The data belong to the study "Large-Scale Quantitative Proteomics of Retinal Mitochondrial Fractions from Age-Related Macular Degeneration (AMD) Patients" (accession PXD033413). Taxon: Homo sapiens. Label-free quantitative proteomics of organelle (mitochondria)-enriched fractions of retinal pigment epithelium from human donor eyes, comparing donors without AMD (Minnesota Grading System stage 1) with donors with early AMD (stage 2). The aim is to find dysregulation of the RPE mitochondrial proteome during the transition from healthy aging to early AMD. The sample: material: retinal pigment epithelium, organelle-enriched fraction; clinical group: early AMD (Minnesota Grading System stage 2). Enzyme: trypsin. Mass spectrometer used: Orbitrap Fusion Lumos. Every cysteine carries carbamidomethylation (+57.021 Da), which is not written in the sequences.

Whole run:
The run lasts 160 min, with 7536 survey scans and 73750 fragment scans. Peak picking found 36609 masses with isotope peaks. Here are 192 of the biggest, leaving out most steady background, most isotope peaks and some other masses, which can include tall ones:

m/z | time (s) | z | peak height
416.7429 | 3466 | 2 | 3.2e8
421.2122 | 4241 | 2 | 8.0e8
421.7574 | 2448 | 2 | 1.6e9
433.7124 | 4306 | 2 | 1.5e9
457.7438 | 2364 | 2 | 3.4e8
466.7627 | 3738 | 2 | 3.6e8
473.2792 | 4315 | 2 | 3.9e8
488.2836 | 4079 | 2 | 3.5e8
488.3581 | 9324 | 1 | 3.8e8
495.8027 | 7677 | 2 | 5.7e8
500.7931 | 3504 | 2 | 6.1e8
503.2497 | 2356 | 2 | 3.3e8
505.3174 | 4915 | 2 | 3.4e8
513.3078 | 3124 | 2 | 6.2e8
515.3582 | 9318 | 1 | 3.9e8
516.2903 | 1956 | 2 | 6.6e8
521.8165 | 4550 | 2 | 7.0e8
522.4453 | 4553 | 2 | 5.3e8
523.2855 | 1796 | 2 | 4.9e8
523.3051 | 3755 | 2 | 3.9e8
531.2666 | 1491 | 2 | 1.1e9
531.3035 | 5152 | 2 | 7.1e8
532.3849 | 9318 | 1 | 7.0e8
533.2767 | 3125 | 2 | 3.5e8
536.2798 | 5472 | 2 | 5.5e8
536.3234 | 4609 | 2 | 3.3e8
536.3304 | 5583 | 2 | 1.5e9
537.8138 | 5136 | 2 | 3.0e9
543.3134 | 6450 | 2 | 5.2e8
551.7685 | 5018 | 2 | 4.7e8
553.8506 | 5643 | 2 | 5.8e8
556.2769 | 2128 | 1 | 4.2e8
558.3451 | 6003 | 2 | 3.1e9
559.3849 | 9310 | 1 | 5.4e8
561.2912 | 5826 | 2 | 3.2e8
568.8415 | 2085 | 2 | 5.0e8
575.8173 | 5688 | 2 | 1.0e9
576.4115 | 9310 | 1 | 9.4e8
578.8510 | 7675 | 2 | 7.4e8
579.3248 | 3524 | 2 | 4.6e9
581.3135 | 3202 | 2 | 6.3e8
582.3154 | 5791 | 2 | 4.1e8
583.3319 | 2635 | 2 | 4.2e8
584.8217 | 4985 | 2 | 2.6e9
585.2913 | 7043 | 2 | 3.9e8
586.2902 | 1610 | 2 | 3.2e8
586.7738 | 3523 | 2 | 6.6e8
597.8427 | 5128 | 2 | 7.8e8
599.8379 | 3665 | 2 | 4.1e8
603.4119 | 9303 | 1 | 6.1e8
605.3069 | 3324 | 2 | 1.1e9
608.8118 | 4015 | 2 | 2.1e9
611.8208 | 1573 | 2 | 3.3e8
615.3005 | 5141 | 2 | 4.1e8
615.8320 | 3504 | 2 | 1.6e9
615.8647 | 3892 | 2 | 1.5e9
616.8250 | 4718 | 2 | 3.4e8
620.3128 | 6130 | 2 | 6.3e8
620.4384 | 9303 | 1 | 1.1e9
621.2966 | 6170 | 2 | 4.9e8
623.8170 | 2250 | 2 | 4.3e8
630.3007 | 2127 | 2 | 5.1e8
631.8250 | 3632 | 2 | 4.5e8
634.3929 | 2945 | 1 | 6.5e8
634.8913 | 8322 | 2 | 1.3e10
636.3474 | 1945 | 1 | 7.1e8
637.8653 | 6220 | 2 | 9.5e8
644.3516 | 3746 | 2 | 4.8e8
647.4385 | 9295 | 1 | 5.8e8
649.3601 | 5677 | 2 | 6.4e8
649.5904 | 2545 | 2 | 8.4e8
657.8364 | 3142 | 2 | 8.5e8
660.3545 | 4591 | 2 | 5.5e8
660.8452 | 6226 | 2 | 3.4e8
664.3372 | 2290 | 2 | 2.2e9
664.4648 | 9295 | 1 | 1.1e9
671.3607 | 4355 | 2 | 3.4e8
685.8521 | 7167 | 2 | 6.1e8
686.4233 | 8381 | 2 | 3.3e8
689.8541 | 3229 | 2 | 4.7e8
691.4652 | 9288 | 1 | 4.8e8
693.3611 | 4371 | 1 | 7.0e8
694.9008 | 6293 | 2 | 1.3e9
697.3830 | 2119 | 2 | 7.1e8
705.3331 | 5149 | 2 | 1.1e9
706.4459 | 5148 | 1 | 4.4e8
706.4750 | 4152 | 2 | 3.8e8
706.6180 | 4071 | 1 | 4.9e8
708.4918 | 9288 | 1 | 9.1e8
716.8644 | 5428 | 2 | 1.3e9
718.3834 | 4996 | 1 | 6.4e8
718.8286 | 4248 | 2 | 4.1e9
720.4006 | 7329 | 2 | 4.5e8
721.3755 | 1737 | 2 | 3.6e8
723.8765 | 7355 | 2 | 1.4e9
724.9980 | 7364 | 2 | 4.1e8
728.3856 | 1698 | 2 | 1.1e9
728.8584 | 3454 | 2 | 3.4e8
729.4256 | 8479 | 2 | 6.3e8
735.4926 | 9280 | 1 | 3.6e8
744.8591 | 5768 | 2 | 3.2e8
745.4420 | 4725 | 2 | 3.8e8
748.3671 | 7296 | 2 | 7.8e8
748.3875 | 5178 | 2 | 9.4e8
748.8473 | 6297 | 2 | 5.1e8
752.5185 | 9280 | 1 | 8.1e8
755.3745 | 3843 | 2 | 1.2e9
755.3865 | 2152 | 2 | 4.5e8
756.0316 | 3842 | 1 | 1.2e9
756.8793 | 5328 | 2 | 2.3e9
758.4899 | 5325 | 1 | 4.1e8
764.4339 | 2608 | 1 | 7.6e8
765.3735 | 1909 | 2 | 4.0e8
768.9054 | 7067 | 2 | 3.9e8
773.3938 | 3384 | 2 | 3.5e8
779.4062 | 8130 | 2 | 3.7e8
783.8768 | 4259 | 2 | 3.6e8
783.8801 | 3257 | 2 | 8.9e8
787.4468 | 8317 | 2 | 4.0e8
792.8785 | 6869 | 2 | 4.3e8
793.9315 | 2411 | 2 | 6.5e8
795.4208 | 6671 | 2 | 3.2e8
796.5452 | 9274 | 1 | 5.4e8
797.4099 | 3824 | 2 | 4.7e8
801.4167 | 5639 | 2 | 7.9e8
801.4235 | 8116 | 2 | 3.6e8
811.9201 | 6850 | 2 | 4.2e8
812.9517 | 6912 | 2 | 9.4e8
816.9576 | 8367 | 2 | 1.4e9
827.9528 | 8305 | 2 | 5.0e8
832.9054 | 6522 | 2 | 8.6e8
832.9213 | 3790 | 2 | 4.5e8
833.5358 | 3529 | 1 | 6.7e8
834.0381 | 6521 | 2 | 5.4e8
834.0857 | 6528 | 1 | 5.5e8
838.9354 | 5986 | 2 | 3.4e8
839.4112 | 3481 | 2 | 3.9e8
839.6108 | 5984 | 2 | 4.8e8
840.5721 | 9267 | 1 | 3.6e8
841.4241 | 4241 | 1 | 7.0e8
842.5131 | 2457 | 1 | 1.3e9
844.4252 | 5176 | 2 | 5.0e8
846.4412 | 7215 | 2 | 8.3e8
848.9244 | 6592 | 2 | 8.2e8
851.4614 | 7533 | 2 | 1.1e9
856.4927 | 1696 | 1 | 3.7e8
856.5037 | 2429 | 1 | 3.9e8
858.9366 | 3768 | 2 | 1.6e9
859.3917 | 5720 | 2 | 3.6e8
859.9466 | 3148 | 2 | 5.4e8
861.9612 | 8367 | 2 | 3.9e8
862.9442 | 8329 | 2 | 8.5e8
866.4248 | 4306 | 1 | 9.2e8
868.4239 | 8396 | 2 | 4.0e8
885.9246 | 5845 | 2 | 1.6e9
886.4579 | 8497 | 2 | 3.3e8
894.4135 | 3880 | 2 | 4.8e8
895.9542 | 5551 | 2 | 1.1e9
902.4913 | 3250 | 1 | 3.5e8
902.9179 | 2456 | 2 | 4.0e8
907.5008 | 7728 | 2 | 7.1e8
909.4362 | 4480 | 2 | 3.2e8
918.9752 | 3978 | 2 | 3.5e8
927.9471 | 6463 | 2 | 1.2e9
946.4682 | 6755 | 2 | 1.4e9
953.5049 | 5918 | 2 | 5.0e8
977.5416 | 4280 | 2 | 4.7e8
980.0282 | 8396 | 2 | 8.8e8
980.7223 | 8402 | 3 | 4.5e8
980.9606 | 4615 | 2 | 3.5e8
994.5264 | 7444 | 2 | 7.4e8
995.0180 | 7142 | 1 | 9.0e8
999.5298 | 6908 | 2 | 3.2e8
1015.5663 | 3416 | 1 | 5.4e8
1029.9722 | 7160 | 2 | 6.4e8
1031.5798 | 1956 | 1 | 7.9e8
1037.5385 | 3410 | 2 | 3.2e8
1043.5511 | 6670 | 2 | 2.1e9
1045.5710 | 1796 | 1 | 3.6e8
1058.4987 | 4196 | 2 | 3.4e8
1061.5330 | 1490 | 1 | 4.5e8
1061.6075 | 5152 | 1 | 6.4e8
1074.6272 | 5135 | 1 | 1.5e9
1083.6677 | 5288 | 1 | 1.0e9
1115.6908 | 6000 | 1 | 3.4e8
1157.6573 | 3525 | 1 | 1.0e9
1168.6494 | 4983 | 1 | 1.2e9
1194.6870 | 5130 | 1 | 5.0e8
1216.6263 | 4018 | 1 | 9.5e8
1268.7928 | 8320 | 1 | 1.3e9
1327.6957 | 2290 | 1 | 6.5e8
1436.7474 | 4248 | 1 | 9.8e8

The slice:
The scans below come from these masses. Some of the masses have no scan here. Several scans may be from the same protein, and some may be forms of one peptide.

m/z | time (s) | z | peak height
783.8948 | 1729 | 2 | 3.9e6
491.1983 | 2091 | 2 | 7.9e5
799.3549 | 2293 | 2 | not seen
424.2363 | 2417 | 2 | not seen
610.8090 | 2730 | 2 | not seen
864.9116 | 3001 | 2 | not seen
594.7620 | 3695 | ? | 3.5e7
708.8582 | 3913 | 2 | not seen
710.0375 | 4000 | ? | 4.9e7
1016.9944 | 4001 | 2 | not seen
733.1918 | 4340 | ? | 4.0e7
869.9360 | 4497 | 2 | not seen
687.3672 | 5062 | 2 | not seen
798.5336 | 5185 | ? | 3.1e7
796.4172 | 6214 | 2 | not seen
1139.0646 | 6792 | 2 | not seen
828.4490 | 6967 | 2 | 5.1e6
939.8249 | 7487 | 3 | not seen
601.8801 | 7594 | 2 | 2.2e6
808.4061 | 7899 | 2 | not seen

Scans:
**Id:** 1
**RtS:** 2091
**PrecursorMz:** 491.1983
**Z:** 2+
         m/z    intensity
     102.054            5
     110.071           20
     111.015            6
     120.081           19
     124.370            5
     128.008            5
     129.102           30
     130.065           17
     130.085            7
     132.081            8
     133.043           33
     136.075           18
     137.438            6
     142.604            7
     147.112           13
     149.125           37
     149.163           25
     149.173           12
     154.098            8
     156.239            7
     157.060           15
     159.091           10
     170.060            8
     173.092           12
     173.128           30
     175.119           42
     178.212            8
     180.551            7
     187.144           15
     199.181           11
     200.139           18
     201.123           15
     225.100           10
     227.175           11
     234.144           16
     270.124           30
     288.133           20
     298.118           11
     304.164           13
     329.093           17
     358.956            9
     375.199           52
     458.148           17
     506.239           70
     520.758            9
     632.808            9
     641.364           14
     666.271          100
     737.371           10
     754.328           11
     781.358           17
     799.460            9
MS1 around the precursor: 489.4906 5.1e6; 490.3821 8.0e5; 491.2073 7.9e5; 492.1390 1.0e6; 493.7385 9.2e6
Matched peaks:
m/z 175.119: y(1)
m/z 304.164: y(2)
m/z 375.199: y(3)
m/z 506.239: y(4)
m/z 666.271: y(5)
m/z 298.118: b(2)-18
m/z 458.148: b(3)-18
m/z 102.054: a(1)
m/z 288.133: a(2)
m/z 133.043: imm(C(cam))
m/z 159.091: imm(W)
Best hit: EWCMAER (0.99)

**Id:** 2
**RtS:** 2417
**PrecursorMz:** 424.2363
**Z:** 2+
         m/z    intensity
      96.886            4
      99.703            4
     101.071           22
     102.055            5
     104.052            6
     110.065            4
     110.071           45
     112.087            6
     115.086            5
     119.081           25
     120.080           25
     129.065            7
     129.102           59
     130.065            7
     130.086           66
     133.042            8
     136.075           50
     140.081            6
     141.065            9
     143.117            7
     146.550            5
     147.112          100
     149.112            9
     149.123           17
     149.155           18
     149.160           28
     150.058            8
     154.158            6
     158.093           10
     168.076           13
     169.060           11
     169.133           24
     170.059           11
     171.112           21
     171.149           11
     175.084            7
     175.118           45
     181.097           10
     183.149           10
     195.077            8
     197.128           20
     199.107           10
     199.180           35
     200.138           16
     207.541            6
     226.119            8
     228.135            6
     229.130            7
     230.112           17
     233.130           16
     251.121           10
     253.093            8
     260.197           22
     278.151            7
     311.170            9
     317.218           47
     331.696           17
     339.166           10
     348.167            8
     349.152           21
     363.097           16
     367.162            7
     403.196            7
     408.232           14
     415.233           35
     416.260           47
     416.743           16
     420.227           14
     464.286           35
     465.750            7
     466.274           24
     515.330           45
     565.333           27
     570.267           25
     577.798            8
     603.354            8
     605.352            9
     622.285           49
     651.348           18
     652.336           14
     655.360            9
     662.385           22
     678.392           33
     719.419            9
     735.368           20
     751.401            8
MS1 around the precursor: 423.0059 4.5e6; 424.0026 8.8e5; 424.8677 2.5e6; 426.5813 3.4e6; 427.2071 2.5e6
Matched peaks:
m/z 147.112: y(1)
m/z 260.197: y(2)
m/z 317.218: y(3)
m/z 464.286: y(4)
m/z 565.333: y(5)
m/z 662.385: y(6)
m/z 331.696: y(6)^2
m/z 129.102: y(1)-18
m/z 130.086: y(1)-17
m/z 168.076: b(2)-18
m/z 169.060: b(2)-17
m/z 367.162: b(4)-17
m/z 570.267: b(6)-18
m/z 101.071: a(1)
m/z 158.093: a(2)
m/z 415.233: precursor-18^2
m/z 403.196: internal GPTF
m/z 120.080: imm(F)
Best hit: QGPTFGIK (0.99)

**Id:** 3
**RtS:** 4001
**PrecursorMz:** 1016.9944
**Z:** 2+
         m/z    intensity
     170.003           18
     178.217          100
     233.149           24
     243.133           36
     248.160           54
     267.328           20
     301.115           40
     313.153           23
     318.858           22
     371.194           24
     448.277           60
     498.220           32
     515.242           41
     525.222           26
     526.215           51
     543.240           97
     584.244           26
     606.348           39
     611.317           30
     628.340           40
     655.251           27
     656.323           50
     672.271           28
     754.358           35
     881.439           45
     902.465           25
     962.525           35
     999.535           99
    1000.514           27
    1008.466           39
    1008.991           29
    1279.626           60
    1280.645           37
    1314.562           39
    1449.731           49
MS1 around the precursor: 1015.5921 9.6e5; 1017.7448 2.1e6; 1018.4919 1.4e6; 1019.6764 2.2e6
Matched peaks:
m/z 248.160: y(2)
m/z 448.277: y(4)
m/z 606.348: y(6)
m/z 962.525: y(9)
m/z 1279.626: y(12)
m/z 1449.731: y(14)
m/z 584.244: b(5)
m/z 754.358: b(7)
m/z 1314.562: b(12)
m/z 1008.466: precursor-17^2
Best hit: CKPSQ(-nh3)GLSTEENLSASITK (0.35); anything else (0.65)

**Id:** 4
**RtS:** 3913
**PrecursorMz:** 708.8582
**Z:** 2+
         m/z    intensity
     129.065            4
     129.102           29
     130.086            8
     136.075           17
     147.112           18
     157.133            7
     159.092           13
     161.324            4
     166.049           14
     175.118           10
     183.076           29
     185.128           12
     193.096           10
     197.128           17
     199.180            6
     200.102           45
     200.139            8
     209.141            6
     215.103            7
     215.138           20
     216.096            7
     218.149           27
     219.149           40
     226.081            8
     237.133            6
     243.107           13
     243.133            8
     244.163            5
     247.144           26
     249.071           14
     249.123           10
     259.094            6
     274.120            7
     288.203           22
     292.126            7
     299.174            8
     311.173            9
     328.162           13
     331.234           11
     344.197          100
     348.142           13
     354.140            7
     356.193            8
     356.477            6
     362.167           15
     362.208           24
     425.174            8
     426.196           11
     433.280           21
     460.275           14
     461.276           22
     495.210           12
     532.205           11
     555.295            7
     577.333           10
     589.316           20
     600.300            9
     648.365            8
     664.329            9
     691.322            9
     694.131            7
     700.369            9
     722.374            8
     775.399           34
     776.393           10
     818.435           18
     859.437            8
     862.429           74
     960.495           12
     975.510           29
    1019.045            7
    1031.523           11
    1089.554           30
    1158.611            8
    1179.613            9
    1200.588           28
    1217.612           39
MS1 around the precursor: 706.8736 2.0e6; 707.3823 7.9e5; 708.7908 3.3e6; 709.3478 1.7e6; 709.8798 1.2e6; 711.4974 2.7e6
Matched peaks:
m/z 147.112: y(1)
m/z 218.149: y(2)
m/z 331.234: y(3)
m/z 460.275: y(4)
m/z 589.316: y(5)
m/z 775.399: y(6)
m/z 862.429: y(7)
m/z 975.510: y(8)
m/z 1089.554: y(9)
m/z 1217.612: y(10)
m/z 200.102: b(2)
m/z 328.162: b(3)
m/z 129.102: y(1)-18
m/z 130.086: y(1)-17
m/z 200.139: y(2)-18
m/z 1200.588: y(10)-17
m/z 600.300: y(10)-18^2
m/z 664.329: y(11)-18^2
m/z 183.076: b(2)-17
m/z 425.174: b(4)-17
m/z 356.193: internal QNL
m/z 532.205: internal SWEE
m/z 159.092: imm(W)
Best hit: AQQNLSWEEIAK (0.99)

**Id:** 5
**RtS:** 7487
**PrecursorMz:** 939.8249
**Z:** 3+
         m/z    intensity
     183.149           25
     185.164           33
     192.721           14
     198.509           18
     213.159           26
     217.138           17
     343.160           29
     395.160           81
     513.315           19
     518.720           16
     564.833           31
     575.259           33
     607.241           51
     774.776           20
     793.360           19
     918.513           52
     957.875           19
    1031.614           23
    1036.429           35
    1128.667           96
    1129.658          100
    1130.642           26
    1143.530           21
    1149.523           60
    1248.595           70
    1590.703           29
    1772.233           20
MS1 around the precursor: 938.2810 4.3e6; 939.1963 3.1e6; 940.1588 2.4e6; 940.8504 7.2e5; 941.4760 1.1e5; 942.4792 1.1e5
Matched peaks:
m/z 918.513: y(9)
m/z 1031.614: y(10)
m/z 1128.667: y(11)
m/z 564.833: y(11)^2
m/z 793.360: b(7)
m/z 1036.429: b(9)
m/z 518.720: b(9)^2
m/z 1149.523: b(10)
m/z 575.259: b(10)^2
m/z 1248.595: b(11)
m/z 185.164: internal LV-28
m/z 213.159: internal LV
m/z 343.160: internal LGGD
Best hit: N(deam)HLPQDSQDLVLGGDVPISSIQATIAK (0.60); NHLPQ(deam)DSQDLVLGGDVPISSIQATIAK (0.15); NHLPQDSQ(deam)DLVLGGDVPISSIQATIAK (0.05); anything else (0.20)
The fragments leave the site open.

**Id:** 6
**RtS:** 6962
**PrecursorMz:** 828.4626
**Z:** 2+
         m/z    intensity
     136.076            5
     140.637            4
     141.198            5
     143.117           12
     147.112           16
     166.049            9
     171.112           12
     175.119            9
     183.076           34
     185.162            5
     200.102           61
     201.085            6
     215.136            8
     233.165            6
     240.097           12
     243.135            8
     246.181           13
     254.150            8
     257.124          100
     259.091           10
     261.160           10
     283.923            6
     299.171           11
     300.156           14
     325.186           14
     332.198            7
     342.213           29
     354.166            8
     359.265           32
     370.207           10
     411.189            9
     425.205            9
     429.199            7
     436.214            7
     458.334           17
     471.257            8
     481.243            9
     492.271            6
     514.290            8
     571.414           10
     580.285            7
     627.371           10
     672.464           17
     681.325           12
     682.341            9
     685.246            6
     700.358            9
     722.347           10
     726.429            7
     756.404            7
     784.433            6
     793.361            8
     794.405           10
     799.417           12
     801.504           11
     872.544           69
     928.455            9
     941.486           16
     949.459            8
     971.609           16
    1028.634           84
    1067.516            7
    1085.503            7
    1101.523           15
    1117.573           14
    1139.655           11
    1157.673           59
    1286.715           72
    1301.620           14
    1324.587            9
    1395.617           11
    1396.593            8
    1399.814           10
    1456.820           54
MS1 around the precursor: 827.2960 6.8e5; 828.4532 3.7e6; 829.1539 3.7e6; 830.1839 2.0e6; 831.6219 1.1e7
Matched peaks:
m/z 147.112: y(1)
m/z 246.181: y(2)
m/z 359.265: y(3)
m/z 458.334: y(4)
m/z 571.414: y(5)
m/z 672.464: y(6)
m/z 801.504: y(7)
m/z 872.544: y(8)
m/z 971.609: y(9)
m/z 1028.634: y(10)
m/z 1157.673: y(11)
m/z 1286.715: y(12)
m/z 1456.820: y(14)
m/z 200.102: b(2)
m/z 257.124: b(3)
m/z 370.207: b(4)
m/z 1085.503: b(11)
m/z 1139.655: y(11)-18
m/z 784.433: y(15)-17^2
m/z 183.076: b(2)-17
m/z 240.097: b(3)-17
m/z 481.243: b(5)-18
m/z 342.213: a(4)
m/z 143.117: internal GL-28
m/z 171.112: internal GL
m/z 201.085: internal AE
m/z 215.136: internal TL
m/z 243.135: internal LE
m/z 259.091: internal EE
m/z 299.171: internal QGL
m/z 300.156: internal GLE
m/z 429.199: internal GLEE
Best hit: AQGLEEGVAETLVLVK (0.99)
Another precursor seems to contribute: SWCHNPVTTVSLCFLTQNYR/3 at m/z 828.39, with y(1) 175.119, y(4) 580.285, y(5) 681.325, b(5) 685.246, y(7) 941.486, y(10) 1301.620

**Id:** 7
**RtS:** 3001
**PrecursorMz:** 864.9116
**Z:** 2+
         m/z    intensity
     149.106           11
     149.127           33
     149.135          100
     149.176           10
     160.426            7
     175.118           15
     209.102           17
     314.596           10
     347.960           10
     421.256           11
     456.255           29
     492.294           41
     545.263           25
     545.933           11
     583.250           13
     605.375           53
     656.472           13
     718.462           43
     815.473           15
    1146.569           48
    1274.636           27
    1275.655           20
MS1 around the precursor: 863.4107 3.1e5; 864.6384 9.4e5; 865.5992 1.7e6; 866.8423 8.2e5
Matched peaks:
m/z 175.118: y(1)
m/z 456.255: y(4)
m/z 815.473: y(7)
m/z 1146.569: y(10)
m/z 1274.636: y(11)
m/z 583.250: b(5)
Best hit: ESTHQSEDVFLPSPR (0.90)

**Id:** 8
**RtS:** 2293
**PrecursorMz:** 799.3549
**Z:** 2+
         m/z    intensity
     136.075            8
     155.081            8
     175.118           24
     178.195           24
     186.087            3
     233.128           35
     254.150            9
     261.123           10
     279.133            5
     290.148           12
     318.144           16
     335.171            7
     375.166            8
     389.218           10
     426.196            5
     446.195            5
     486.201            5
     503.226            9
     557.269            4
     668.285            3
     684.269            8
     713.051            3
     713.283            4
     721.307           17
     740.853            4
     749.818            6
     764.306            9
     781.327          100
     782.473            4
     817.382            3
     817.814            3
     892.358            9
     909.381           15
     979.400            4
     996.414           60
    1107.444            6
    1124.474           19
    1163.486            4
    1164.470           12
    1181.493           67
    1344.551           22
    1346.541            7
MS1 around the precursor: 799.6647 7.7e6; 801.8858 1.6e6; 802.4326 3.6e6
Matched peaks:
m/z 175.118: y(1)
m/z 290.148: y(2)
m/z 684.269: y(5)
m/z 781.327: y(6)
m/z 909.381: y(7)
m/z 996.414: y(8)
m/z 1124.474: y(9)
m/z 1181.493: y(10)
m/z 1344.551: y(11)
m/z 721.307: y(12)^2
m/z 749.818: y(13)^2
m/z 254.150: b(3)
m/z 817.382: b(8)
m/z 764.306: y(6)-17
m/z 892.358: y(7)-17
m/z 446.195: y(7)-18^2
m/z 979.400: y(8)-17
m/z 1107.444: y(9)-17
m/z 1163.486: y(10)-18
m/z 1164.470: y(10)-17
m/z 155.081: internal GP
m/z 186.087: internal GQ
m/z 233.128: internal PY-28
m/z 261.123: internal PY
m/z 318.144: internal GPY
m/z 375.166: internal GPYG
m/z 136.075: imm(Y)
Best hit: VGPYGQSQPSCFDR (0.99)

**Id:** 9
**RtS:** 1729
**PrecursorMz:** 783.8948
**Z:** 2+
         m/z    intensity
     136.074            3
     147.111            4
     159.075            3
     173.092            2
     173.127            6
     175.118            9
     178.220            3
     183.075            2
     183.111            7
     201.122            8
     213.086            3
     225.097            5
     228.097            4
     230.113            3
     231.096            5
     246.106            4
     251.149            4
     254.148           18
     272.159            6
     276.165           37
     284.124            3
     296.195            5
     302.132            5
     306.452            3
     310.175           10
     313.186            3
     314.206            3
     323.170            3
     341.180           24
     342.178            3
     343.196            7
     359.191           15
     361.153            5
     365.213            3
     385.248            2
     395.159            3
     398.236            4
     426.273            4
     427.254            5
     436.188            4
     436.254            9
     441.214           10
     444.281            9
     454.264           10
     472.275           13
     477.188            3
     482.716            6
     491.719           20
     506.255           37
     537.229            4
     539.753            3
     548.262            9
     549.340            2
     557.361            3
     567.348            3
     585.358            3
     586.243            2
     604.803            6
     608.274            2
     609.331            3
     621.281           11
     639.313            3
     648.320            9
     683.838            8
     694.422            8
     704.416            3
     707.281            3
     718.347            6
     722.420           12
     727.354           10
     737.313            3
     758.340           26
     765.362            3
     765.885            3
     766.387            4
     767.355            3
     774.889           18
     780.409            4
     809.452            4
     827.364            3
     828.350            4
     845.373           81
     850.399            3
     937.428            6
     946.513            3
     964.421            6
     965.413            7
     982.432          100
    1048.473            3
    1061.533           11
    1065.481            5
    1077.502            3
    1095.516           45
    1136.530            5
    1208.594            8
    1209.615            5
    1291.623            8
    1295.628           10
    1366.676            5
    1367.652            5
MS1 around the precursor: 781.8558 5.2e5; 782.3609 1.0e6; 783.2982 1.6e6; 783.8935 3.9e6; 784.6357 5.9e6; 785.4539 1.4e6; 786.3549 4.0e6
Matched peaks:
m/z 175.118: y(1)
m/z 276.165: y(2)
m/z 506.255: y(4)
m/z 621.281: y(5)
m/z 758.340: y(6)
m/z 845.373: y(7)
m/z 982.432: y(8)
m/z 491.719: y(8)^2
m/z 1095.516: y(9)
m/z 548.262: y(9)^2
m/z 1208.594: y(10)
m/z 604.803: y(10)^2
m/z 1295.628: y(11)
m/z 648.320: y(11)^2
m/z 1366.676: y(12)
m/z 683.838: y(12)^2
m/z 727.354: y(13)^2
m/z 201.122: b(2)
m/z 272.159: b(3)
m/z 359.191: b(4)
m/z 472.275: b(5)
m/z 585.358: b(6)
m/z 722.420: b(7)
m/z 809.452: b(8)
m/z 946.513: b(9)
m/z 1061.533: b(10)
m/z 1291.623: b(12)
m/z 827.364: y(7)-18
m/z 828.350: y(7)-17
m/z 964.421: y(8)-18
m/z 965.413: y(8)-17
m/z 482.716: y(8)-18^2
m/z 1077.502: y(9)-18
m/z 539.753: y(9)-17^2
m/z 639.313: y(11)-18^2
m/z 718.347: y(13)-18^2
m/z 183.111: b(2)-18
m/z 254.148: b(3)-18
m/z 341.180: b(4)-18
m/z 454.264: b(5)-18
m/z 567.348: b(6)-18
m/z 173.127: a(2)
m/z 444.281: a(5)
m/z 557.361: a(6)
m/z 694.422: a(7)
m/z 774.889: precursor-18^2
m/z 159.075: internal SA
m/z 213.086: internal TE-18
m/z 225.097: internal HS
m/z 228.097: internal SAS-18
m/z 231.096: internal TE
m/z 246.106: internal SAS
m/z 251.149: internal LH
m/z 296.195: internal SLL-18
m/z 314.206: internal SLL
Best hit: LSASLLHSHDTETR (0.99)

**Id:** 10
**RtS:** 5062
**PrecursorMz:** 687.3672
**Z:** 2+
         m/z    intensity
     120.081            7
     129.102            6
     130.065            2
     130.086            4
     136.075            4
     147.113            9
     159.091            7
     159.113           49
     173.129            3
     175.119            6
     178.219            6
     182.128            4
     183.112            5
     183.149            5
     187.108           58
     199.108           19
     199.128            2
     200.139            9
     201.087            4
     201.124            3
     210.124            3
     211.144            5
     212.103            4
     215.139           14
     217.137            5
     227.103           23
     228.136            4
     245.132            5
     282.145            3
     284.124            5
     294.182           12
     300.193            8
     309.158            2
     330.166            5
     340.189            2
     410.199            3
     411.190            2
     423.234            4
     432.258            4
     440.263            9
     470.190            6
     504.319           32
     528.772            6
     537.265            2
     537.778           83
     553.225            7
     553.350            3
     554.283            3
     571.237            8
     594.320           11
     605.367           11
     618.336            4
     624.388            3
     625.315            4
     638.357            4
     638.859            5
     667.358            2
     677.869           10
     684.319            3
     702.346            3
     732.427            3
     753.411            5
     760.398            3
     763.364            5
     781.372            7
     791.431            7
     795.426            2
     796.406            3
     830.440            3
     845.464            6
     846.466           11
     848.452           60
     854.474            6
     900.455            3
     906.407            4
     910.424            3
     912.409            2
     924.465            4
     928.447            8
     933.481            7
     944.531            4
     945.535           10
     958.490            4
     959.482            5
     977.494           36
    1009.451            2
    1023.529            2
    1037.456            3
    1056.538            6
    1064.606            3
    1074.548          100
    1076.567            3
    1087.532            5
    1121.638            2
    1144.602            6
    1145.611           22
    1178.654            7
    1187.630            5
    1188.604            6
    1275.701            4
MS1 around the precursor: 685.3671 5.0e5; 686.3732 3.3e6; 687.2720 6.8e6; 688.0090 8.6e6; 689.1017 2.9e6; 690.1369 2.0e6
Matched peaks:
m/z 147.113: y(1)
m/z 294.182: y(2)
m/z 504.319: y(4)
m/z 605.367: y(5)
m/z 791.431: y(7)
m/z 848.452: y(8)
m/z 977.494: y(9)
m/z 1074.548: y(10)
m/z 537.778: y(10)^2
m/z 1187.630: y(11)
m/z 594.320: y(11)^2
m/z 187.108: b(2)
m/z 300.193: b(3)
m/z 129.102: y(1)-18
m/z 130.086: y(1)-17
m/z 830.440: y(8)-18
m/z 959.482: y(9)-18
m/z 1056.538: y(10)-18
m/z 528.772: y(10)-18^2
m/z 159.113: a(2)
m/z 183.149: internal LP-28
m/z 199.108: internal TP
m/z 211.144: internal LP
m/z 227.103: internal PE
m/z 284.124: internal PEG
m/z 340.189: internal LPE
m/z 470.190: internal PEGGE
m/z 571.237: internal PEGGET
m/z 120.081: imm(F)
Best hit: SVLPEGGETPLFK (0.99)

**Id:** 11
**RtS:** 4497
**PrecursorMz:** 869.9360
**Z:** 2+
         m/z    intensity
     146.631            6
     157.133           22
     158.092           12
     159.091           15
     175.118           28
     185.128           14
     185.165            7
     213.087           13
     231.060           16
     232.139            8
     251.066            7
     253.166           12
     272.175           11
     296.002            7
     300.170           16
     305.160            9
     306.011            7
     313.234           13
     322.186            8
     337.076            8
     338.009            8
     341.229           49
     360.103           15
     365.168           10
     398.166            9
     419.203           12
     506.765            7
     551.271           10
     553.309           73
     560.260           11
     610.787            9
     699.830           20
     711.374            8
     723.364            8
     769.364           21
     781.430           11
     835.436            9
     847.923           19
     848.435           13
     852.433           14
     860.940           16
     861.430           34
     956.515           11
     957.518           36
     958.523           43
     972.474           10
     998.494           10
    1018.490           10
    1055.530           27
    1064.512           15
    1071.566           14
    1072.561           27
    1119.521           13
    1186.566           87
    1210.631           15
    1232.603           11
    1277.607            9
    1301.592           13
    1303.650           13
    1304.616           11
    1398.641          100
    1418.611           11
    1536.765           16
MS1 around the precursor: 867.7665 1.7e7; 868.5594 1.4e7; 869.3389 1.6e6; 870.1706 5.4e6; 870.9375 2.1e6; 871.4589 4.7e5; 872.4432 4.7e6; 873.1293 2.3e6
Matched peaks:
m/z 175.118: y(1)
m/z 322.186: y(2)
m/z 835.436: y(7)
m/z 998.494: y(8)
m/z 1055.530: y(9)
m/z 1186.566: y(10)
m/z 1301.592: y(11)
m/z 1398.641: y(12)
m/z 699.830: y(12)^2
m/z 185.128: b(2)
m/z 341.229: b(3)
m/z 553.309: b(5)
m/z 1018.490: b(9)
m/z 1119.521: b(10)
m/z 560.260: b(10)^2
m/z 1232.603: b(11)
m/z 1303.650: b(12)
m/z 158.092: y(1)-17
m/z 305.160: y(2)-17
m/z 419.203: y(3)-17
m/z 769.364: y(13)-17^2
m/z 723.364: b(7)-18
m/z 157.133: a(2)
m/z 313.234: a(3)
m/z 860.940: precursor-18^2
m/z 861.430: precursor-17^2
m/z 213.087: internal PD
Best hit: ALRPDMGYNTLANFR (0.99)

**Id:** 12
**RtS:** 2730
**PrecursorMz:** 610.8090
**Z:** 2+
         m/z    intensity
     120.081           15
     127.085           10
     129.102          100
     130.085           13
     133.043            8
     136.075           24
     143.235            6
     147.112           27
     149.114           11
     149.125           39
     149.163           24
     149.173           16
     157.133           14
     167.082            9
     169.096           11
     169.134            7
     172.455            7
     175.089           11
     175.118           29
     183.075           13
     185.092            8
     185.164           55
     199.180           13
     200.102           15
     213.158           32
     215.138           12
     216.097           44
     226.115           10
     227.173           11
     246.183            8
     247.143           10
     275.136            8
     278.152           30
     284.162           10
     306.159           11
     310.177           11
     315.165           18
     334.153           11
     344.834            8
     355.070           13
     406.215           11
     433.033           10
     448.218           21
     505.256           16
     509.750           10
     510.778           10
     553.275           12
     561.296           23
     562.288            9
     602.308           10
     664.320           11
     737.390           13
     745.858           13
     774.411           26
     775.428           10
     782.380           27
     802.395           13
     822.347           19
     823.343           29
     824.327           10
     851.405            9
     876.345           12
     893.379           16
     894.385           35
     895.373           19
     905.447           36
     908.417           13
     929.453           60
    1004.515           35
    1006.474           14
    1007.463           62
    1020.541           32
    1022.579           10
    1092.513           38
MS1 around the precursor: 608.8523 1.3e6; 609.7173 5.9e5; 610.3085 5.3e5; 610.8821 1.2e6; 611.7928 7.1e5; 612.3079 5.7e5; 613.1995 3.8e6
Matched peaks:
m/z 147.112: y(1)
m/z 246.183: y(2)
m/z 406.215: y(3)
m/z 553.275: y(4)
m/z 782.380: y(6)
m/z 929.453: y(7)
m/z 1092.513: y(8)
m/z 129.102: y(1)-18
m/z 130.085: y(1)-17
m/z 664.320: y(5)-17
m/z 275.136: b(2)-17
m/z 602.308: precursor-17^2
m/z 120.081: imm(F)
m/z 133.043: imm(C(cam))
m/z 136.075: imm(Y)
Best hit: KYFTQFCVK (0.99)

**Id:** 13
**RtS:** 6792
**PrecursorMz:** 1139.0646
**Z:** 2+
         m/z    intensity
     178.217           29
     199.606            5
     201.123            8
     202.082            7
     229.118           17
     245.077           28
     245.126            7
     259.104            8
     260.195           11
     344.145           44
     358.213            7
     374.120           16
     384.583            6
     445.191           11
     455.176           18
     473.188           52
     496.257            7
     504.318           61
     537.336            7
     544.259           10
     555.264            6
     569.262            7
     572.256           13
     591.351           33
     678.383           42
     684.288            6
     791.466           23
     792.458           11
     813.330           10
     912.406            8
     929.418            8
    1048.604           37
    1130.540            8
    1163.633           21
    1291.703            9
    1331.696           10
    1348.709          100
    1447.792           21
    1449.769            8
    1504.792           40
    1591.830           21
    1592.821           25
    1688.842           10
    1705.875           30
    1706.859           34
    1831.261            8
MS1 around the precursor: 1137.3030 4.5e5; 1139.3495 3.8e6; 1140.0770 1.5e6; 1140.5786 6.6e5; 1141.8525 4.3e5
Matched peaks:
m/z 260.195: y(2)
m/z 504.318: y(4)
m/z 591.351: y(5)
m/z 678.383: y(6)
m/z 791.466: y(7)
m/z 1048.604: y(10)
m/z 1163.633: y(11)
m/z 1348.709: y(13)
m/z 1504.792: y(15)
m/z 1591.830: y(16)
m/z 1705.875: y(17)
m/z 229.118: b(2)
m/z 344.145: b(3)
m/z 473.188: b(4)
m/z 572.256: b(5)
m/z 929.418: b(9)
m/z 1688.842: y(17)-17
m/z 455.176: b(4)-18
m/z 813.330: b(8)-17
m/z 201.123: a(2)
m/z 445.191: a(4)
m/z 544.259: a(5)
m/z 202.082: internal NS
m/z 245.077: internal ED
m/z 245.126: internal PF
m/z 259.104: internal NSG
m/z 358.213: internal PFL
m/z 374.120: internal EDE
m/z 1592.821: y(16) M+1
Best hit: VEDEVNSGVGQDGSLLSSPFLK (0.99)

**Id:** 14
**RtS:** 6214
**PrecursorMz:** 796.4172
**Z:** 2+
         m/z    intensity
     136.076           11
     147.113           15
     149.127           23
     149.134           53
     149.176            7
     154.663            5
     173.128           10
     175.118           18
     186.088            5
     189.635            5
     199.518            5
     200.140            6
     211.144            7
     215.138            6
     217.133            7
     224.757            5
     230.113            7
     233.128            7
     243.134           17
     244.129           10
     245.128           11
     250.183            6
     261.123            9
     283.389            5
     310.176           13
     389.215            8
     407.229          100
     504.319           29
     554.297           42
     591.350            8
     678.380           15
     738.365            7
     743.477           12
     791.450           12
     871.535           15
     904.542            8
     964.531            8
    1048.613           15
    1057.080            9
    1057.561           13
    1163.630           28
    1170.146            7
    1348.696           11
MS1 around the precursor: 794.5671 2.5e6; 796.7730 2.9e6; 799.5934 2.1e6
Compared with scan 13, this peptide measures about 685.29 Da lighter. Recurring here: that scan's y(4), y(5), y(6), y(10), y(11) and y(13). Shifted by that mass: scan 13's b(9) to 244.129 (b(3) here).
Matched peaks:
m/z 147.113: y(1)
m/z 504.319: y(4)
m/z 591.350: y(5)
m/z 678.380: y(6)
m/z 904.542: y(8)
m/z 1048.613: y(10)
m/z 1163.630: y(11)
m/z 1348.696: y(13)
m/z 244.129: b(3)
Best hit: SGVGQDGSLLSSPFLK (0.99)

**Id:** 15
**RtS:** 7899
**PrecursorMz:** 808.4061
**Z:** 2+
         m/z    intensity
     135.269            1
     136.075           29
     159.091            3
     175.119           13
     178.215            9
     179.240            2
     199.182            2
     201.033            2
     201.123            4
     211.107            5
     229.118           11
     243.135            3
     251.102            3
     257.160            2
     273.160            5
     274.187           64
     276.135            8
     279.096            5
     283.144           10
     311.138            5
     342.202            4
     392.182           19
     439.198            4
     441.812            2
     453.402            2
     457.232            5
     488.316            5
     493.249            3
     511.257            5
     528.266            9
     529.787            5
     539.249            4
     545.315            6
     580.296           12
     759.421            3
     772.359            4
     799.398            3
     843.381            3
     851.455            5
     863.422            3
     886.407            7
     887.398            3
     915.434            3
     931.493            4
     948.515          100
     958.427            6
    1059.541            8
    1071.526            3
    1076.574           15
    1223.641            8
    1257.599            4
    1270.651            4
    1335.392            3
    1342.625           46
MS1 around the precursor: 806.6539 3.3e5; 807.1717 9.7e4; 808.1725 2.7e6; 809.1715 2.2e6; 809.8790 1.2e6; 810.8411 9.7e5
Matched peaks:
m/z 175.119: y(1)
m/z 274.187: y(2)
m/z 545.315: y(4)
m/z 580.296: y(9)^2
m/z 229.118: b(2)
m/z 342.202: b(3)
m/z 457.232: b(4)
m/z 528.266: b(5)
m/z 1342.625: b(11)
m/z 257.160: y(2)-17
m/z 772.359: y(6)-17
m/z 1071.526: y(8)-17
m/z 211.107: b(2)-18
m/z 201.123: a(2)
m/z 799.398: precursor-18^2
m/z 159.091: imm(W)
Best hit: (ac)-SVLDALWEDRDVR (0.99)
Another precursor seems to contribute: LDYFQPSFESLIR/2 at m/z 807.91, with b(3) 392.182, y(4) 488.316, b(4) 539.249, y(8) 948.515, y(9) 1076.574, y(10) 1223.641

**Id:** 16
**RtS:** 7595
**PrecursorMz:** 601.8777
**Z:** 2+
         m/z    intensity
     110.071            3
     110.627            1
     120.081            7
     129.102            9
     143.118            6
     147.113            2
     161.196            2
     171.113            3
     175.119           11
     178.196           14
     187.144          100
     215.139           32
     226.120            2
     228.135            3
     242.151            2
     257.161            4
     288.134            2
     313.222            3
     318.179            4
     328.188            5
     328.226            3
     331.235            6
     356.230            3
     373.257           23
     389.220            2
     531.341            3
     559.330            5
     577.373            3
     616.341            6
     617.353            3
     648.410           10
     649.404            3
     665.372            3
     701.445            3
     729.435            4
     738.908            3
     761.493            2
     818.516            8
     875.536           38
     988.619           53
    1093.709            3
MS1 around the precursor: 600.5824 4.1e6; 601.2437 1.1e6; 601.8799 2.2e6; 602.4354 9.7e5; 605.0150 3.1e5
Matched peaks:
m/z 147.113: y(1)
m/z 331.235: y(3)
m/z 577.373: y(5)
m/z 648.410: y(6)
m/z 761.493: y(7)
m/z 818.516: y(8)
m/z 875.536: y(9)
m/z 988.619: y(10)
m/z 215.139: b(2)
m/z 328.226: b(3)
m/z 129.102: y(1)-18
m/z 313.222: y(3)-18
m/z 187.144: a(2)
m/z 143.118: internal LG-28
m/z 171.113: internal LG
m/z 228.135: internal LGG
m/z 242.151: internal GIA
m/z 318.179: internal AFV
m/z 389.220: internal GIAF
m/z 120.081: imm(F)
Best hit: TILGGIAFVAIK (0.99)

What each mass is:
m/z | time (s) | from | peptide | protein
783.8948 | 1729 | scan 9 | LSASLLHSHDTETR | PREB
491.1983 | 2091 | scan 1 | EWCMAER | VPS53
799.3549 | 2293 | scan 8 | VGPYGQSQPSCFDR | ROMO1
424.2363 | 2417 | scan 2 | QGPTFGIK | MTHFD1
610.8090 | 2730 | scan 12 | KYFTQFCVK | VPS53
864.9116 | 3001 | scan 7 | ESTHQSEDVFLPSPR | ARHGAP5
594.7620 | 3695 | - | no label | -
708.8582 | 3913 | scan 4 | AQQNLSWEEIAK | COQ5
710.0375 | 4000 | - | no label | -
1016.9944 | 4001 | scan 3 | CKPSQ(-nh3)GLSTEENLSASITK (only a guess) | TAPT1, if the peptide is right
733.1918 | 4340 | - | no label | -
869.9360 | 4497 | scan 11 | ALRPDMGYNTLANFR | NEK7
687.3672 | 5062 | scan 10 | SVLPEGGETPLFK | GSN
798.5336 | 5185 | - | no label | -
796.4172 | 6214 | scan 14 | SGVGQDGSLLSSPFLK | SLC35A4
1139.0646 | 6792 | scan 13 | VEDEVNSGVGQDGSLLSSPFLK | SLC35A4
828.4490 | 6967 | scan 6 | AQGLEEGVAETLVLVK | PTK7
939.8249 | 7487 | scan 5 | N(deam)HLPQDSQDLVLGGDVPISSIQATIAK (uncertain) | PTPN23, if the peptide is right
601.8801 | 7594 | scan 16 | TILGGIAFVAIK | MARCHF5
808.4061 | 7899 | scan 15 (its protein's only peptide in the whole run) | (ac)-SVLDALWEDRDVR | BBS5 (rests on one peptide)

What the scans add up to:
- Scans 1 and 12: 2 peptides of Vacuolar protein sorting-associated protein 53 homolog (VPS53, Q5VIR6). These scans cover residues 309-315 and 661-669 of its 832 residues.
- Scans 13 and 14: 2 peptides of SLC35A4 upstream open reading frame protein (SLC35A4, L0R6Q1). These scans cover residues 28-49 of its 103 residues.